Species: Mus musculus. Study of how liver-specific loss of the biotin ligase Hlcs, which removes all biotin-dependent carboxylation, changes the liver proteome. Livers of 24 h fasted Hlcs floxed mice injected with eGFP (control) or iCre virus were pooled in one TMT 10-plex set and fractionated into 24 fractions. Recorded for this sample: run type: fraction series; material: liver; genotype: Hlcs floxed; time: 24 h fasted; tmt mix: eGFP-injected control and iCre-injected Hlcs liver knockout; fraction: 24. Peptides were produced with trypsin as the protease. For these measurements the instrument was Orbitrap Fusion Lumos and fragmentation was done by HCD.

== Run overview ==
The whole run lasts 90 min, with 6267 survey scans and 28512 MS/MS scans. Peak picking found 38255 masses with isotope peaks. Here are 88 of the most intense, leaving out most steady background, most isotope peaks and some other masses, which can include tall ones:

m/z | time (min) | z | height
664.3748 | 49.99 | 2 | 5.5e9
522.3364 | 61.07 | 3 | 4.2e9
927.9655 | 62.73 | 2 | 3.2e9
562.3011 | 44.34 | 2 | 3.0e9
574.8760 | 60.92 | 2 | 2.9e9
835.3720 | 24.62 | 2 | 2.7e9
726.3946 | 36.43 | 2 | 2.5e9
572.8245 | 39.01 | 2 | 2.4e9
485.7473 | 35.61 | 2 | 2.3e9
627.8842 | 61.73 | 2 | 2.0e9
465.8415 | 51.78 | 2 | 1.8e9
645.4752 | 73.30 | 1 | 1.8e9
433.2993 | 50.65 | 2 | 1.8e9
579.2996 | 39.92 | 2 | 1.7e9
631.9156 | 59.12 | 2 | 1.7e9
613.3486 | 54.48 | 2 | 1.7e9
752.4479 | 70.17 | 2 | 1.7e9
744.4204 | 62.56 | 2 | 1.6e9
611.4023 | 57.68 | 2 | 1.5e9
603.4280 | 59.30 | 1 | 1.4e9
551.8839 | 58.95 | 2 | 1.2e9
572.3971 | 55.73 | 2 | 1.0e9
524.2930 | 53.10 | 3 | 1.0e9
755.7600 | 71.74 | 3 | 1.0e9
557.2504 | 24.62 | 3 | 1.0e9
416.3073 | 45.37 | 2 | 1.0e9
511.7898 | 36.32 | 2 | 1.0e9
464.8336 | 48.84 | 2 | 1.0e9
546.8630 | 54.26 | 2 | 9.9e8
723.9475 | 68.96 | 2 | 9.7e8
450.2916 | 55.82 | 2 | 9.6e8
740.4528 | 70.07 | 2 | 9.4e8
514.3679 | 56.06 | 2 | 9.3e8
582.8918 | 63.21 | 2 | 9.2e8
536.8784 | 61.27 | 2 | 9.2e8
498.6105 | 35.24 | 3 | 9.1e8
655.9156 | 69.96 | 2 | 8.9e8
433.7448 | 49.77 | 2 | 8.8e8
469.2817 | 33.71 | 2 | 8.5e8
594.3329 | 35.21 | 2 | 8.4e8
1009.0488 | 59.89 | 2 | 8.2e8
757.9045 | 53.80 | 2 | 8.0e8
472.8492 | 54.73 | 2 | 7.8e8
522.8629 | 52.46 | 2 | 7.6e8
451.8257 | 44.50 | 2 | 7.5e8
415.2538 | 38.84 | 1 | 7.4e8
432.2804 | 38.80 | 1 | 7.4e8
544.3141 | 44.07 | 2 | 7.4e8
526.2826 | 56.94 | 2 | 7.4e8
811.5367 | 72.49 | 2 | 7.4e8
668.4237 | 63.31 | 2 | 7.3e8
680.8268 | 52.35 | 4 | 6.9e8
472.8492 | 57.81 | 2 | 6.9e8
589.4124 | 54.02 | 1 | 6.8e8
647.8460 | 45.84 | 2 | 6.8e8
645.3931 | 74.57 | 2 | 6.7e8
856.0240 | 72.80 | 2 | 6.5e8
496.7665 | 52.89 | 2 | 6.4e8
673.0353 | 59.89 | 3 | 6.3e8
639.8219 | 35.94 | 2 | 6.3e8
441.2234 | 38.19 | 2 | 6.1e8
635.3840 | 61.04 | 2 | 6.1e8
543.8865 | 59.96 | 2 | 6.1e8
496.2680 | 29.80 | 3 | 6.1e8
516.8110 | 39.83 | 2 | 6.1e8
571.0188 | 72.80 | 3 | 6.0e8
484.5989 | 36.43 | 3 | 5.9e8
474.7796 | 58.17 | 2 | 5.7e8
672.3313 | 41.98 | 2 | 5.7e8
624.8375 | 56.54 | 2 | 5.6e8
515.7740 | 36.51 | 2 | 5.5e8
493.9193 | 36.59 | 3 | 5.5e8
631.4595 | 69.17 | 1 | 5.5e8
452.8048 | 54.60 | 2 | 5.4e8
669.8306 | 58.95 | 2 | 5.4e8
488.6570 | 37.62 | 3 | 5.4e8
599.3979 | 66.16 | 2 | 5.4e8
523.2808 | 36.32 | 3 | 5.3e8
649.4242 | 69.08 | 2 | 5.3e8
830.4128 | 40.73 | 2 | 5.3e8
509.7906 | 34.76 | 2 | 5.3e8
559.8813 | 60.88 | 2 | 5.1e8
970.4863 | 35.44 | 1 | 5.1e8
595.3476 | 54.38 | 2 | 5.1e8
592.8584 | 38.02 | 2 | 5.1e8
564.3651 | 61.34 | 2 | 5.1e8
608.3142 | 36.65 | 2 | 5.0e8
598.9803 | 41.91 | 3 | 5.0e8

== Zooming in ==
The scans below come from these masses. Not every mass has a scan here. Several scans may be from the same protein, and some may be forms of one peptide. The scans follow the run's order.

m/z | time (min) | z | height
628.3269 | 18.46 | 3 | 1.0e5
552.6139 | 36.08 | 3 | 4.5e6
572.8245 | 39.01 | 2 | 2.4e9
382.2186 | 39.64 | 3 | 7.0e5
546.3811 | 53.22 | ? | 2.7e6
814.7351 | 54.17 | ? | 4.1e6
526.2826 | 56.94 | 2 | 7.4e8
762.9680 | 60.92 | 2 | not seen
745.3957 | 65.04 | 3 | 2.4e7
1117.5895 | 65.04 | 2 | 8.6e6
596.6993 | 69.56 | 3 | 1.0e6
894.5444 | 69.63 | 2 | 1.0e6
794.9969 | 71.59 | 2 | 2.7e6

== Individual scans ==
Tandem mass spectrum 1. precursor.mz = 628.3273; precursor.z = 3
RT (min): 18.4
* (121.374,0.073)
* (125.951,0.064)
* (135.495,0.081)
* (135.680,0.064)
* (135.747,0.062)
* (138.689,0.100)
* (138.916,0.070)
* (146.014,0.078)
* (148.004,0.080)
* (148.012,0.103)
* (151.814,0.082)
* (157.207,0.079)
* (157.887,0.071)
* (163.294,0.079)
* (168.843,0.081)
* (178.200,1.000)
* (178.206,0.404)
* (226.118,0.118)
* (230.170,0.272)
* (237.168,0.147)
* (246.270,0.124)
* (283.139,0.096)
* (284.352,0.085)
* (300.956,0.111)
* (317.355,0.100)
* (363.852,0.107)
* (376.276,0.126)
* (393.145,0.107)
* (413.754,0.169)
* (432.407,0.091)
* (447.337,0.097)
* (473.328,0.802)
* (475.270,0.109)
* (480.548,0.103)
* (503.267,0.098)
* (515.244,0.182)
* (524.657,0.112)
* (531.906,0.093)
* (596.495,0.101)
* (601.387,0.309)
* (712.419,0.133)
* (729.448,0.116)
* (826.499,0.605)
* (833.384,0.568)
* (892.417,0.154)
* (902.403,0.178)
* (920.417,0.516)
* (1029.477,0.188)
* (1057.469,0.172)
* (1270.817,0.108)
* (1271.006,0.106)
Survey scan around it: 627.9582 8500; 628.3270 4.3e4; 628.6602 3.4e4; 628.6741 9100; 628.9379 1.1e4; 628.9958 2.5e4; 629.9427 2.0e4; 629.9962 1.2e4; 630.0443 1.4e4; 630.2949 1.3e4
Assigned peaks:
376.28	y(1)+ +K(+229.16)
473.33	y(2)+ +P
237.17	y(2)++
601.39	y(4)+ +GA
729.45	y(5)+ +Q
826.50	y(6)+ +P
413.75	y(6)++
503.27	b(3)+ +(+229.16)-GSE
833.38	b(6)+ +SQD
920.42	b(7)+ +S
1057.47	b(8)+ +H
712.42	y(5)-NH3+
902.40	b(7)-H2O+
475.27	a(3)+
892.42	a(7)+
1029.48	a(8)+
226.12	int. PQ
283.14	int. PQG
230.17	intact tag
Assignment: (+229.16)-GSESQDSHPQGAPK(+229.16)
ID confidence: almost certain, 99%
Protein: Serine/threonine-protein kinase DCLK3 (Dclk3, Q8BWQ5)

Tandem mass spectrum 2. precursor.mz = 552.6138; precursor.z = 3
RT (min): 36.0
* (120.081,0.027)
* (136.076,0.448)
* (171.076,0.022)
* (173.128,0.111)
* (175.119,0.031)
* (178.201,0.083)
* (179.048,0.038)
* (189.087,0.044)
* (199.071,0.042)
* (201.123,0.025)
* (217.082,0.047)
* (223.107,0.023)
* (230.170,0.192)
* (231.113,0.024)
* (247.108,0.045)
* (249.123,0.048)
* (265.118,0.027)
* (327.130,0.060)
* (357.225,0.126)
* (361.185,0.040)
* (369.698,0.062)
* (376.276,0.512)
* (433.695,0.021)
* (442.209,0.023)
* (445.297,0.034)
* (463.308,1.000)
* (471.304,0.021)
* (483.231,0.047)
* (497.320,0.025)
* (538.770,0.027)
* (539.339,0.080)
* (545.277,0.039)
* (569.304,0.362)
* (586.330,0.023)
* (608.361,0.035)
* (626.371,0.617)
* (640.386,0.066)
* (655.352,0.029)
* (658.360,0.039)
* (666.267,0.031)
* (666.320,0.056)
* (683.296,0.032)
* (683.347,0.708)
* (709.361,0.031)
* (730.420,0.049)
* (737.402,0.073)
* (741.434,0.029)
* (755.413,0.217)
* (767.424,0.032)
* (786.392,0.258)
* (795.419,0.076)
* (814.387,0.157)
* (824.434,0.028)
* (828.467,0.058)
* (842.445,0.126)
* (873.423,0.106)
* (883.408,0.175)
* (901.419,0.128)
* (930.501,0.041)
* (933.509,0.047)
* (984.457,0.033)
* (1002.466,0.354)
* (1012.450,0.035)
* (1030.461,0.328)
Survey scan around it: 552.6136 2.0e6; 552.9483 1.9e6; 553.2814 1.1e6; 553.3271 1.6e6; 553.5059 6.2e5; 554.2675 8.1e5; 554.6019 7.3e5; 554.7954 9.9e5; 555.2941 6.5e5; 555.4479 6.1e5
Assigned peaks:
376.28	y(1)+ +K(+229.16)
463.31	y(2)+ +S
626.37	y(3)+ +Y
755.41	y(4)+ +E
842.45	y(5)+ +S
201.12	b(2)+ +SI
357.23	b(3)+ +R
569.30	b(5)+ +PD
683.35	b(6)+ +N
814.39	b(7)+ +M
901.42	b(8)+ +S
1030.46	b(9)+ +E
445.30	y(2)-H2O+
608.36	y(3)-H2O+
737.40	y(4)-H2O+
369.70	y(4)-NH3++
824.43	y(5)-H2O+
666.32	b(6)-NH3+
883.41	b(8)-H2O+
442.21	b(8)-H2O++
1012.45	b(9)-H2O+
173.13	a(2)+
655.35	a(6)+
786.39	a(7)+
873.42	a(8)+
1002.47	a(9)+
189.09	int. SE-CO
199.07	int. SE-H2O
217.08	int. SE
327.13	int. PDN
483.23	int. RPDN
136.08	Imm-Y
230.17	intact tag
Assignment: SIRPDNMSEYSK(+229.16)
ID confidence: almost certain, 99%
Protein: Histone deacetylase 2 (Hdac2, P70288) (or a close relative)

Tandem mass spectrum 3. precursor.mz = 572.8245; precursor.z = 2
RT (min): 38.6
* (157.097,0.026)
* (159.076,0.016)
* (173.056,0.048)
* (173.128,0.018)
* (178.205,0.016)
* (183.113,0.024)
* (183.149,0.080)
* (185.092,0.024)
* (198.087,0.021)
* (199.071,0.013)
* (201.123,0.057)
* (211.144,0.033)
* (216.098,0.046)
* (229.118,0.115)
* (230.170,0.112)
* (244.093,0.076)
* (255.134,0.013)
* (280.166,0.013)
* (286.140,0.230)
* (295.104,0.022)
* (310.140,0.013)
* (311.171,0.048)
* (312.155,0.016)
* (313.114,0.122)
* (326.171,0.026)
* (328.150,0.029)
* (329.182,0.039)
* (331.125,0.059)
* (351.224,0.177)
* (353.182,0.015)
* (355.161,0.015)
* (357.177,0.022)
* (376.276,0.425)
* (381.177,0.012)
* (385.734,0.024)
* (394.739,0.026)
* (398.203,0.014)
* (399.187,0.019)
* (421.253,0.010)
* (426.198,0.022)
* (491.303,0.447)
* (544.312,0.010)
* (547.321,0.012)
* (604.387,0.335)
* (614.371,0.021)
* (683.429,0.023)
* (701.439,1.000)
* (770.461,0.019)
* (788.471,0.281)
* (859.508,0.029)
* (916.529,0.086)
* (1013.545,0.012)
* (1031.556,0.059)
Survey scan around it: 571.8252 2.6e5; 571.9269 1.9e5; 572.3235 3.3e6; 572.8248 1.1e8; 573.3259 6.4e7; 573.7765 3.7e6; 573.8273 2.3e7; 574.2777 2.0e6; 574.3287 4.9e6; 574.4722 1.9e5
Assigned peaks:
376.28	y(1)+ +K(+229.16)
491.30	y(2)+ +D
604.39	y(3)+ +L
701.44	y(4)+ +P
351.22	y(4)++
788.47	y(5)+ +S
394.74	y(5)++
859.51	y(6)+ +A
916.53	y(7)+ +G
1031.56	y(8)+ +D
229.12	b(2)+ +ID
286.14	b(3)+ +G
357.18	b(4)+ +A
683.43	y(4)-H2O+
770.46	y(5)-H2O+
385.73	y(5)-H2O++
421.25	y(6)-H2O++
1013.55	y(8)-H2O+
426.20	b(5)-H2O+
201.12	a(2)+
329.18	a(4)+
157.10	int. SP-CO
159.08	int. AS
173.06	int. DG
183.15	int. PL-CO
185.09	int. SP
198.09	int. GAS-H2O
211.14	int. PL
216.10	int. GAS
244.09	int. DGA
326.17	int. PLD
331.13	int. DGAS
230.17	intact tag
Assignment: IDGASPLDK(+229.16)
ID confidence: almost certain, 99%
Protein: Alcohol dehydrogenase 1 (Adh1, P00329)

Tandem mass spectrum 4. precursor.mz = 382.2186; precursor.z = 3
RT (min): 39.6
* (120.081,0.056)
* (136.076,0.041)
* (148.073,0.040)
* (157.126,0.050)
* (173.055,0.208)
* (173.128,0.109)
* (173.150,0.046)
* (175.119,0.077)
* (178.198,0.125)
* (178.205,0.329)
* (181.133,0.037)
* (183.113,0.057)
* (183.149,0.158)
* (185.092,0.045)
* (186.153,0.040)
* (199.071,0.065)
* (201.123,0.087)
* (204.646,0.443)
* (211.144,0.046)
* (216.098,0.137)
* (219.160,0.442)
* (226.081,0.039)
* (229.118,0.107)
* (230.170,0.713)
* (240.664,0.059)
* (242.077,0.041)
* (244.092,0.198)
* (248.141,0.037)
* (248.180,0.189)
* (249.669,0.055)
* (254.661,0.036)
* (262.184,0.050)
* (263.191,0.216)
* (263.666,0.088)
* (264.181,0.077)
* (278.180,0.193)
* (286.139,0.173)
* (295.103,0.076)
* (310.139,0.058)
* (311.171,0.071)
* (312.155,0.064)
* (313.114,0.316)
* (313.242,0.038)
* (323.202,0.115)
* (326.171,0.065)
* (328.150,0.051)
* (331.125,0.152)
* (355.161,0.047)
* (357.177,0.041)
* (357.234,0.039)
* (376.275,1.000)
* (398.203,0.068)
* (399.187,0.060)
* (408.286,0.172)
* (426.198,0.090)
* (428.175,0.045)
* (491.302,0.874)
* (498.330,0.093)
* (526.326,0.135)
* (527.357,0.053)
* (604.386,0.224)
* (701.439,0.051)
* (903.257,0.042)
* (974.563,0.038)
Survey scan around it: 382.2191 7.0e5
The same neutral mass as scan 3, at another charge. Recurring here: scan 3's b(2)+, b(3)+, b(4)+, y(1)+, y(2)+, y(3)+ and y(4)+.
Assigned peaks:
376.28	y(1)+ +K(+229.16)
491.30	y(2)+ +D
604.39	y(3)+ +L
701.44	y(4)+ +P
229.12	b(2)+ +ID
286.14	b(3)+ +G
357.18	b(4)+ +A
426.20	b(5)-H2O+
201.12	a(2)+
216.10	int. GAS
244.09	int. DGA
326.17	int. PLD
331.13	int. DGAS
230.17	intact tag
Assignment: IDGASPLDK(+229.16)
ID confidence: almost certain, 99%
Protein: Alcohol dehydrogenase 1 (Adh1, P00329)

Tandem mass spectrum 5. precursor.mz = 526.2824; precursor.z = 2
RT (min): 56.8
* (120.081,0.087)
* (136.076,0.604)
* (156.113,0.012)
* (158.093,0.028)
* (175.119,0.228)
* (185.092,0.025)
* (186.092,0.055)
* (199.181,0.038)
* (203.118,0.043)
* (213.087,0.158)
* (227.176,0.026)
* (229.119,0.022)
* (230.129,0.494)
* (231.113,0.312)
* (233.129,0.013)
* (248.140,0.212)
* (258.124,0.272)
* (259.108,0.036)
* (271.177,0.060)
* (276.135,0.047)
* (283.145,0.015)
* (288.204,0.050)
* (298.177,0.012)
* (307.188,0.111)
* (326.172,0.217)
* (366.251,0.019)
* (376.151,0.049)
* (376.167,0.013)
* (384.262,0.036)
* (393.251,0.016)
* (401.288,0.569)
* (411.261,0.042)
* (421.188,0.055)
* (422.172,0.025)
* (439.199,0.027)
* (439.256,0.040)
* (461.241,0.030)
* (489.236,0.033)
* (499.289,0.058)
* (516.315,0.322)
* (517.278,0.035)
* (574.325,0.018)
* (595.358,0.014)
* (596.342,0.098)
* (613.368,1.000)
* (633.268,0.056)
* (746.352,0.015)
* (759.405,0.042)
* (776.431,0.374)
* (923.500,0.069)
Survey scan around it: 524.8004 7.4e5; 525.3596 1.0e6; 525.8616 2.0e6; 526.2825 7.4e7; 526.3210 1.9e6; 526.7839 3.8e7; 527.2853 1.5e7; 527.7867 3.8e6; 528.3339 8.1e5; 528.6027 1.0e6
Assigned peaks: none made
Assignment: unknown

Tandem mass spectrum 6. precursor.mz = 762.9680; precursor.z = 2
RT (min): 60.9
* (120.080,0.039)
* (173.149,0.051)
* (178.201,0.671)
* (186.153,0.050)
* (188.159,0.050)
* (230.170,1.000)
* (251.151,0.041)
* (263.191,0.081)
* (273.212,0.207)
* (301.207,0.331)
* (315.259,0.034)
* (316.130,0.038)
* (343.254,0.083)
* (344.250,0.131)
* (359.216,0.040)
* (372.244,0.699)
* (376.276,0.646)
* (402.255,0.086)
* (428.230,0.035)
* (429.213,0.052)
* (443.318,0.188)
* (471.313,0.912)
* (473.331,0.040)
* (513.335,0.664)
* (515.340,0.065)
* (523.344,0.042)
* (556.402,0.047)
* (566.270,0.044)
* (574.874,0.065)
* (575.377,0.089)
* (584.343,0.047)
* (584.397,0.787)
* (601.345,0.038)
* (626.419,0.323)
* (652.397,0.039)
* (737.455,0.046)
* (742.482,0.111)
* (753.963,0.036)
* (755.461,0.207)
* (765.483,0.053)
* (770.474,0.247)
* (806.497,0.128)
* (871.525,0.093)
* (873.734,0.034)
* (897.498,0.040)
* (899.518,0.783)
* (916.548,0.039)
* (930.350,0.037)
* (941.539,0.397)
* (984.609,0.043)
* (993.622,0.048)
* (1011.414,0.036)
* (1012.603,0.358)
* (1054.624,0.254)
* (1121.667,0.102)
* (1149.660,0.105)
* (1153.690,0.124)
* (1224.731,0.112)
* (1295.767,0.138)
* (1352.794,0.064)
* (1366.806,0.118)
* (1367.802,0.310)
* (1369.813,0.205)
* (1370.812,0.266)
Assigned peaks:
376.28	y(1)+ +K(+229.16)
513.34	y(2)+ +H
626.42	y(3)+ +L
755.46	y(4)+ +E
941.54	y(5)+ +W
1054.62	y(6)+ +L
1153.69	y(7)+ +V
1224.73	y(8)+ +A
301.21	b(1)+ +(+229.16)-A
372.24	b(2)+ +A
471.31	b(3)+ +V
584.40	b(4)+ +L
770.47	b(5)+ +W
899.52	b(6)+ +E
1012.60	b(7)+ +L
1149.66	b(8)+ +H
737.46	y(4)-H2O+
273.21	a(1)+
344.25	a(2)+
443.32	a(3)+
556.40	a(4)+
742.48	a(5)+
871.53	a(6)+
984.61	a(7)+
1121.67	a(8)+
753.96	parent-H2O++
251.15	int. LH
316.13	int. WE
429.21	int. LWE
566.27	int. WELH
230.17	intact tag
Assignment: (+229.16)-AAVLWELHK(+229.16)
ID confidence: almost certain, 99%
Protein: Alcohol dehydrogenase 1 (Adh1, P00329)

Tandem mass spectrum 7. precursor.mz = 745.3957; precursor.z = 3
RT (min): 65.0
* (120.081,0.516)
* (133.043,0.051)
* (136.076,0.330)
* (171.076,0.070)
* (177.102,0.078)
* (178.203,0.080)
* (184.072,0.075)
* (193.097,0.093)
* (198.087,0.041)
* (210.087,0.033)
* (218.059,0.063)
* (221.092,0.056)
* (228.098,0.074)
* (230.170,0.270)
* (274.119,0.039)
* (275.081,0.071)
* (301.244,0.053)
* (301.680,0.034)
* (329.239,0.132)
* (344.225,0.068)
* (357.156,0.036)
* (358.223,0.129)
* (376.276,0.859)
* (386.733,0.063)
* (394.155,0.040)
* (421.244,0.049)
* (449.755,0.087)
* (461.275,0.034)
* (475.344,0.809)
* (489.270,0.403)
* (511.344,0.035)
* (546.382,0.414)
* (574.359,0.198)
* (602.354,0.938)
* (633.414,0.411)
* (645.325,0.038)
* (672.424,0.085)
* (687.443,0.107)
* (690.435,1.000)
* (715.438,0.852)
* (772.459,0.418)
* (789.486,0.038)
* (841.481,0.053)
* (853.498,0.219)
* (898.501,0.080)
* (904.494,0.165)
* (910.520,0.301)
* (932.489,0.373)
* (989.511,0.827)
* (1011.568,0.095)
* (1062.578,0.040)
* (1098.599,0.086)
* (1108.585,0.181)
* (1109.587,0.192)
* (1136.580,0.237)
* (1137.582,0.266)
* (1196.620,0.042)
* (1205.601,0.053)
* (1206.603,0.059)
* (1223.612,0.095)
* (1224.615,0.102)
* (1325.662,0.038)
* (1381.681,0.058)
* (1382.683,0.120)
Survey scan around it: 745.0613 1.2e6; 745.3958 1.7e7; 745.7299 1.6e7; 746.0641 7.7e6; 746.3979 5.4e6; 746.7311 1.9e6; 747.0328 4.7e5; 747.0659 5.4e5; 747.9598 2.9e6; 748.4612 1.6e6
Assigned peaks:
376.28	y(1)+ +K(+229.16)
475.34	y(2)+ +V
546.38	y(3)+ +A
633.41	y(4)+ +S
690.44	y(5)+ +G
853.50	y(6)+ +Y
910.52	y(7)+ +G
1011.57	y(8)+ +T
1098.60	y(9)+ +S
329.24	b(1)+ +(+229.16)-V
489.27	b(2)+ +C(+57.02)
602.35	b(3)+ +L
715.44	b(4)+ +I
772.46	b(5)+ +G
932.49	b(6)+ +C(+57.02)
989.51	b(7)+ +G
1136.58	b(8)+ +F
1223.61	b(9)+ +S
1381.68	b(11)+ +TG
672.42	y(5)-H2O+
1205.60	b(9)-H2O+
301.24	a(1)+
461.28	a(2)+
574.36	a(3)+
687.44	a(4)+
904.49	a(6)+
1108.59	a(8)+
193.10	int. GY-CO
218.06	int. GC(+57.02)
221.09	int. GY
275.08	int. GC(+57.02)G
120.08	Imm-F
133.04	Imm-C(cam)
136.08	Imm-Y
230.17	intact tag
1109.59	a(8)+ isotope
1137.58	b(8)+ isotope
1206.60	b(9)-H2O+ isotope
1224.62	b(9)+ isotope
Assignment: (+229.16)-VC(+57.02)LIGC(+57.02)GFSTGYGSAVK(+229.16)
ID confidence: almost certain, 99%
Protein: Alcohol dehydrogenase 1 (Adh1, P00329)

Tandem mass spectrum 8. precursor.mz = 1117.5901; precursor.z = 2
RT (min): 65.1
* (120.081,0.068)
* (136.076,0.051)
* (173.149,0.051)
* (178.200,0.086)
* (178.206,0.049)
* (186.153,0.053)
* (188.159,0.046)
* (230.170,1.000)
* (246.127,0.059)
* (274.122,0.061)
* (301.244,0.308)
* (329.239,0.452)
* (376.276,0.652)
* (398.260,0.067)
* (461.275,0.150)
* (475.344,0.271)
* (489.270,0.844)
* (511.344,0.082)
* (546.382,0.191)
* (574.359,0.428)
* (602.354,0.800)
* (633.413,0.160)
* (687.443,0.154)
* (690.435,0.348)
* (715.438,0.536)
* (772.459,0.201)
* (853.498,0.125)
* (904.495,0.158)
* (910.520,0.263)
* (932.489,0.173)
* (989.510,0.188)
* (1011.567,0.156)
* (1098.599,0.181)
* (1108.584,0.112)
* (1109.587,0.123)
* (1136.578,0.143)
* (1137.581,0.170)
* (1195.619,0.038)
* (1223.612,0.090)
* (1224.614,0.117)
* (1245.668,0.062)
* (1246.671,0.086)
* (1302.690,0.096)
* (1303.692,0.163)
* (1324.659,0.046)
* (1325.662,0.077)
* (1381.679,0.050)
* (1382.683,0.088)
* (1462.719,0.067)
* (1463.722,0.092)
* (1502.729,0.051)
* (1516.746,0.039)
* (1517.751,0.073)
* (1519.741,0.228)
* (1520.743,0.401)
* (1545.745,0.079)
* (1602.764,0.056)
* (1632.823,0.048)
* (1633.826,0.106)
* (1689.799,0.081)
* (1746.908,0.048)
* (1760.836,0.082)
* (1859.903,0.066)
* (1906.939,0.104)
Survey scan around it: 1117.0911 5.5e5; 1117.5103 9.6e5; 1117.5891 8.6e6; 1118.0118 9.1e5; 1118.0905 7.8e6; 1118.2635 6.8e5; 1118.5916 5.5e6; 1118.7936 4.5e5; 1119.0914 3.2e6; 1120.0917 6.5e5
The same neutral mass as scan 7, at another charge and at about the same time. Recurring here: scan 7's y(2)+, y(3)+, y(4)+, y(5)+, y(6)+, y(7)+, y(8)+ and y(9)+.
Assigned peaks:
376.28	y(1)+ +K(+229.16)
475.34	y(2)+ +V
546.38	y(3)+ +A
633.41	y(4)+ +S
690.44	y(5)+ +G
853.50	y(6)+ +Y
910.52	y(7)+ +G
1011.57	y(8)+ +T
1098.60	y(9)+ +S
1245.67	y(10)+ +F
1302.69	y(11)+ +G
1462.72	y(12)+ +C(+57.02)
1519.74	y(13)+ +G
1632.82	y(14)+ +I
329.24	b(1)+ +(+229.16)-V
489.27	b(2)+ +C(+57.02)
602.35	b(3)+ +L
715.44	b(4)+ +I
772.46	b(5)+ +G
932.49	b(6)+ +C(+57.02)
989.51	b(7)+ +G
1136.58	b(8)+ +F
1223.61	b(9)+ +S
1324.66	b(10)+ +T
1381.68	b(11)+ +G
301.24	a(1)+
461.28	a(2)+
574.36	a(3)+
687.44	a(4)+
904.50	a(6)+
1195.62	a(9)+
1108.58	parent-H2O++
246.13	int. C(+57.02)L-CO
274.12	int. C(+57.02)L
120.08	Imm-F
136.08	Imm-Y
230.17	intact tag
1137.58	b(8)+ isotope
1224.61	b(9)+ isotope
1246.67	y(10)+ isotope
1463.72	y(12)+ isotope
1520.74	y(13)+ isotope
Assignment: (+229.16)-VC(+57.02)LIGC(+57.02)GFSTGYGSAVK(+229.16)
ID confidence: almost certain, 99%
Protein: Alcohol dehydrogenase 1 (Adh1, P00329)

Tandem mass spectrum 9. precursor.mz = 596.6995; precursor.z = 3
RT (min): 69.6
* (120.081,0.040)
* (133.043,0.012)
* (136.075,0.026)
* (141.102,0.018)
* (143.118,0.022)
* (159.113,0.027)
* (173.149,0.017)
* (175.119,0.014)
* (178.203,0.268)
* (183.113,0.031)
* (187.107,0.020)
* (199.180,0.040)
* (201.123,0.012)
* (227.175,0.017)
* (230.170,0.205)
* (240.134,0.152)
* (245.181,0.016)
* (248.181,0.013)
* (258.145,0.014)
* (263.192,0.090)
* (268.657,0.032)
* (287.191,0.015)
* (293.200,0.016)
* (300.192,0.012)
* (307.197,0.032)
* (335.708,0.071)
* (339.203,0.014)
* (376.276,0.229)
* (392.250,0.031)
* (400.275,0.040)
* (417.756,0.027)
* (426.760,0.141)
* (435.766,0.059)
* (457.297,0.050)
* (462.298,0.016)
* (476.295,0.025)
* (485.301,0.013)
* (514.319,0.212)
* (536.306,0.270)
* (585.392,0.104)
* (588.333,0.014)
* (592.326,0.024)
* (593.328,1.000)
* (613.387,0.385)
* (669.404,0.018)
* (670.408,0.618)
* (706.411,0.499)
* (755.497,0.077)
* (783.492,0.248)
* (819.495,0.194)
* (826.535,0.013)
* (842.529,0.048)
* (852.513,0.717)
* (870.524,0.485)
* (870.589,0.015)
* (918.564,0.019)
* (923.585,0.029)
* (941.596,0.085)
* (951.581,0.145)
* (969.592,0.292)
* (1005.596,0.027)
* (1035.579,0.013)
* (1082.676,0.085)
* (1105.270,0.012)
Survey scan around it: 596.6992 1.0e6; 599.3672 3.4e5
Assigned peaks:
376.28	y(1)+ +K(+229.16)
536.31	y(2)+ +C(+57.02)
268.66	y(2)++
593.33	y(3)+ +G
706.41	y(4)+ +I
819.50	y(5)+ +I
918.56	y(6)+ +V
1005.60	y(7)+ +S
287.19	b(1)+ +(+229.16)-G
400.28	b(2)+ +L
457.30	b(3)+ +G
514.32	b(4)+ +G
613.39	b(5)+ +V
670.41	b(6)+ +G
783.49	b(7)+ +L
870.52	b(8)+ +S
969.59	b(9)+ +V
1082.68	b(10)+ +I
852.51	b(8)-H2O+
951.58	b(9)-H2O+
585.39	a(5)+
755.50	a(7)+
842.53	a(8)+
941.60	a(9)+
159.11	int. SV-CO
183.11	int. LS-H2O
187.11	int. SV
199.18	int. II-CO
201.12	int. LS
227.18	int. II
240.13	int. GLS-H2O
258.15	int. GLS
300.19	int. LSV
133.04	Imm-C(cam)
230.17	intact tag
Assignment: (+229.16)-GLGGVGLSVIIGC(+57.02)K(+229.16)
ID confidence: almost certain, 99%
Protein: Alcohol dehydrogenase 1 (Adh1, P00329)

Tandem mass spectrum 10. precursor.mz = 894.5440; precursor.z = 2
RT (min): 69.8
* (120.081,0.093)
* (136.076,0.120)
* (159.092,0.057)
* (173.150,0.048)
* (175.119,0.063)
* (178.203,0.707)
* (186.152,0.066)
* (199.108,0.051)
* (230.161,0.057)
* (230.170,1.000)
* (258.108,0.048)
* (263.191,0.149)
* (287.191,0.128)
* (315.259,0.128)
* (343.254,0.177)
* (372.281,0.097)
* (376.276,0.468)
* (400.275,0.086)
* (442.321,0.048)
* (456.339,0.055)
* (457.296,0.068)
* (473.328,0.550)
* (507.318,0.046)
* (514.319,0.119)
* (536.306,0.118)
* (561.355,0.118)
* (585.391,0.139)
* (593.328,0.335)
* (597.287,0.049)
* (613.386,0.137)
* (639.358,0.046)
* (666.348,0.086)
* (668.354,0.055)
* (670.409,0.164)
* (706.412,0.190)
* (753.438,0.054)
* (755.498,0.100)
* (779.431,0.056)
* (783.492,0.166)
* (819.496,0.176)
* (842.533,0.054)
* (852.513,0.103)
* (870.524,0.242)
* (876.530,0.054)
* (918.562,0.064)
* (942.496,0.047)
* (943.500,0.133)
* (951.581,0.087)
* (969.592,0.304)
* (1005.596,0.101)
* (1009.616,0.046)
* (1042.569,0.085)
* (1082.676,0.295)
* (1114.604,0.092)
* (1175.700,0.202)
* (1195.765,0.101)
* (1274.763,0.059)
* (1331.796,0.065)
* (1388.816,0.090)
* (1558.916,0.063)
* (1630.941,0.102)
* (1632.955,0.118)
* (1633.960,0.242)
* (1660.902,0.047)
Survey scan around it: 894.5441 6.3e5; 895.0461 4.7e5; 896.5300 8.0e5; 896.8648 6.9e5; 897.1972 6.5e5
Same neutral mass as scan 9, in a different charge state and at about the same time. The peaks in common include scan 9's b(10)+, y(1)+, y(2)+, y(3)+, y(4)+, y(5)+, y(6)+ and y(7)+.
Assigned peaks:
376.28	y(1)+ +K(+229.16)
536.31	y(2)+ +C(+57.02)
593.33	y(3)+ +G
706.41	y(4)+ +I
819.50	y(5)+ +I
918.56	y(6)+ +V
1005.60	y(7)+ +S
1175.70	y(9)+ +GL
1274.76	y(10)+ +V
1331.80	y(11)+ +G
1388.82	y(12)+ +G
287.19	b(1)+ +(+229.16)-G
400.28	b(2)+ +L
457.30	b(3)+ +G
514.32	b(4)+ +G
613.39	b(5)+ +V
670.41	b(6)+ +G
783.49	b(7)+ +L
870.52	b(8)+ +S
969.59	b(9)+ +V
1082.68	b(10)+ +I
1195.77	b(11)+ +I
852.51	b(8)-H2O+
951.58	b(9)-H2O+
372.28	a(2)+
585.39	a(5)+
755.50	a(7)+
842.53	a(8)+
230.17	intact tag
Assignment: (+229.16)-GLGGVGLSVIIGC(+57.02)K(+229.16)
ID confidence: almost certain, 99%
Protein: Alcohol dehydrogenase 1 (Adh1, P00329)

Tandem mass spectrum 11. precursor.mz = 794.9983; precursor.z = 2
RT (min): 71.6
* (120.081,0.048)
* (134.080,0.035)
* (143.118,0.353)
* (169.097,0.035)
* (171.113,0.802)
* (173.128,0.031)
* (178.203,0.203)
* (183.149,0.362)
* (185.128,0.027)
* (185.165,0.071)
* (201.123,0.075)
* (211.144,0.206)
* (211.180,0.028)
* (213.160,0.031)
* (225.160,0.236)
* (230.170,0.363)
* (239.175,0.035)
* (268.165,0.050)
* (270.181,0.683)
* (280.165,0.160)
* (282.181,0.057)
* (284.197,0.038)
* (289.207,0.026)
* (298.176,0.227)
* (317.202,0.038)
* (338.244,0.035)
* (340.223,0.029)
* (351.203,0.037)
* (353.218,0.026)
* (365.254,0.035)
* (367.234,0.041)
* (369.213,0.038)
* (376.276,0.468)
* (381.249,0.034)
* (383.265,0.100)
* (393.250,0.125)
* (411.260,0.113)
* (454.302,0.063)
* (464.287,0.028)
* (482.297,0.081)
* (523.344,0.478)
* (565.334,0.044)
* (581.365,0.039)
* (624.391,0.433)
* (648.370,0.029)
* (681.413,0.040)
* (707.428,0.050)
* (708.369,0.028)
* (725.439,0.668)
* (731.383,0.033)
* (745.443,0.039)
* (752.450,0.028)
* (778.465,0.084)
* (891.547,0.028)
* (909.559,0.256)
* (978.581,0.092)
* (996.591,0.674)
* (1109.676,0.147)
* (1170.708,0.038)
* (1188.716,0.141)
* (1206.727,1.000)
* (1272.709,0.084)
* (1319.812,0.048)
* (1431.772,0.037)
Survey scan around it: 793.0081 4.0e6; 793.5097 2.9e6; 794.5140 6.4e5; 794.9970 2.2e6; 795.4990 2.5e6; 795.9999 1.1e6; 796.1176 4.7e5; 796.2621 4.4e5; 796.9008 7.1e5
Assigned peaks:
376.28	y(1)+ +K(+229.16)
523.34	y(2)+ +F
624.39	y(3)+ +T
725.44	y(4)+ +T
909.56	y(6)+ +LA
996.59	y(7)+ +S
1109.68	y(8)+ +I
1206.73	y(9)+ +P
1319.81	y(10)+ +L
171.11	b(2)+ +AV
270.18	b(3)+ +V
383.27	b(4)+ +L
707.43	y(4)-H2O+
778.47	y(5)-H2O+
891.55	y(6)-H2O+
978.58	y(7)-H2O+
1188.72	y(9)-H2O+
365.25	b(4)-H2O+
143.12	a(2)+
173.13	int. IS-CO
183.15	int. LP-CO
185.13	int. LA
185.17	int. VL-CO
201.12	int. IS
211.14	int. LP
213.16	int. VL
280.17	int. PIS-H2O
298.18	int. PIS
411.26	int. LPIS
482.30	int. PISLA
120.08	Imm-F
230.17	intact tag
Assignment: AVVLPISLATTFK(+229.16)
ID confidence: almost certain, 99%
Protein: Cystathionine gamma-lyase (Cth, Q8VCN5)

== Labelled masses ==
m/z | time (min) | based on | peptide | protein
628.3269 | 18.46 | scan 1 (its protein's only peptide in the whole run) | (+229.16)-GSESQDSHPQGAPK(+229.16) | Dclk3 (rests on one peptide)
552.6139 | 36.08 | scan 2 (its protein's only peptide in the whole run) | SIRPDNMSEYSK(+229.16) | Hdac2 (or a close relative) (rests on one peptide)
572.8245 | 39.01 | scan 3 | IDGASPLDK(+229.16) | Adh1
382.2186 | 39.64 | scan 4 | IDGASPLDK(+229.16) | Adh1
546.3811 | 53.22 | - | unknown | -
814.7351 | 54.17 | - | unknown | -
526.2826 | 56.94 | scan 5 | unknown | -
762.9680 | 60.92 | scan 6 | (+229.16)-AAVLWELHK(+229.16) | Adh1
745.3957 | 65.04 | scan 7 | (+229.16)-VC(+57.02)LIGC(+57.02)GFSTGYGSAVK(+229.16) | Adh1
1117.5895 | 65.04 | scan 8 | (+229.16)-VC(+57.02)LIGC(+57.02)GFSTGYGSAVK(+229.16) | Adh1
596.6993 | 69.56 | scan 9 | (+229.16)-GLGGVGLSVIIGC(+57.02)K(+229.16) | Adh1
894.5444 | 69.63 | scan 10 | (+229.16)-GLGGVGLSVIIGC(+57.02)K(+229.16) | Adh1
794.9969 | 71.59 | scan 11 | AVVLPISLATTFK(+229.16) | Cth

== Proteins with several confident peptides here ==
- Scans 3, 4, 6, 7, 8, 9 and 10: 4 peptides of Alcohol dehydrogenase 1 (Adh1, P00329). These scans cover residues 12-20, 161-186 and 200-213 of its 375 residues.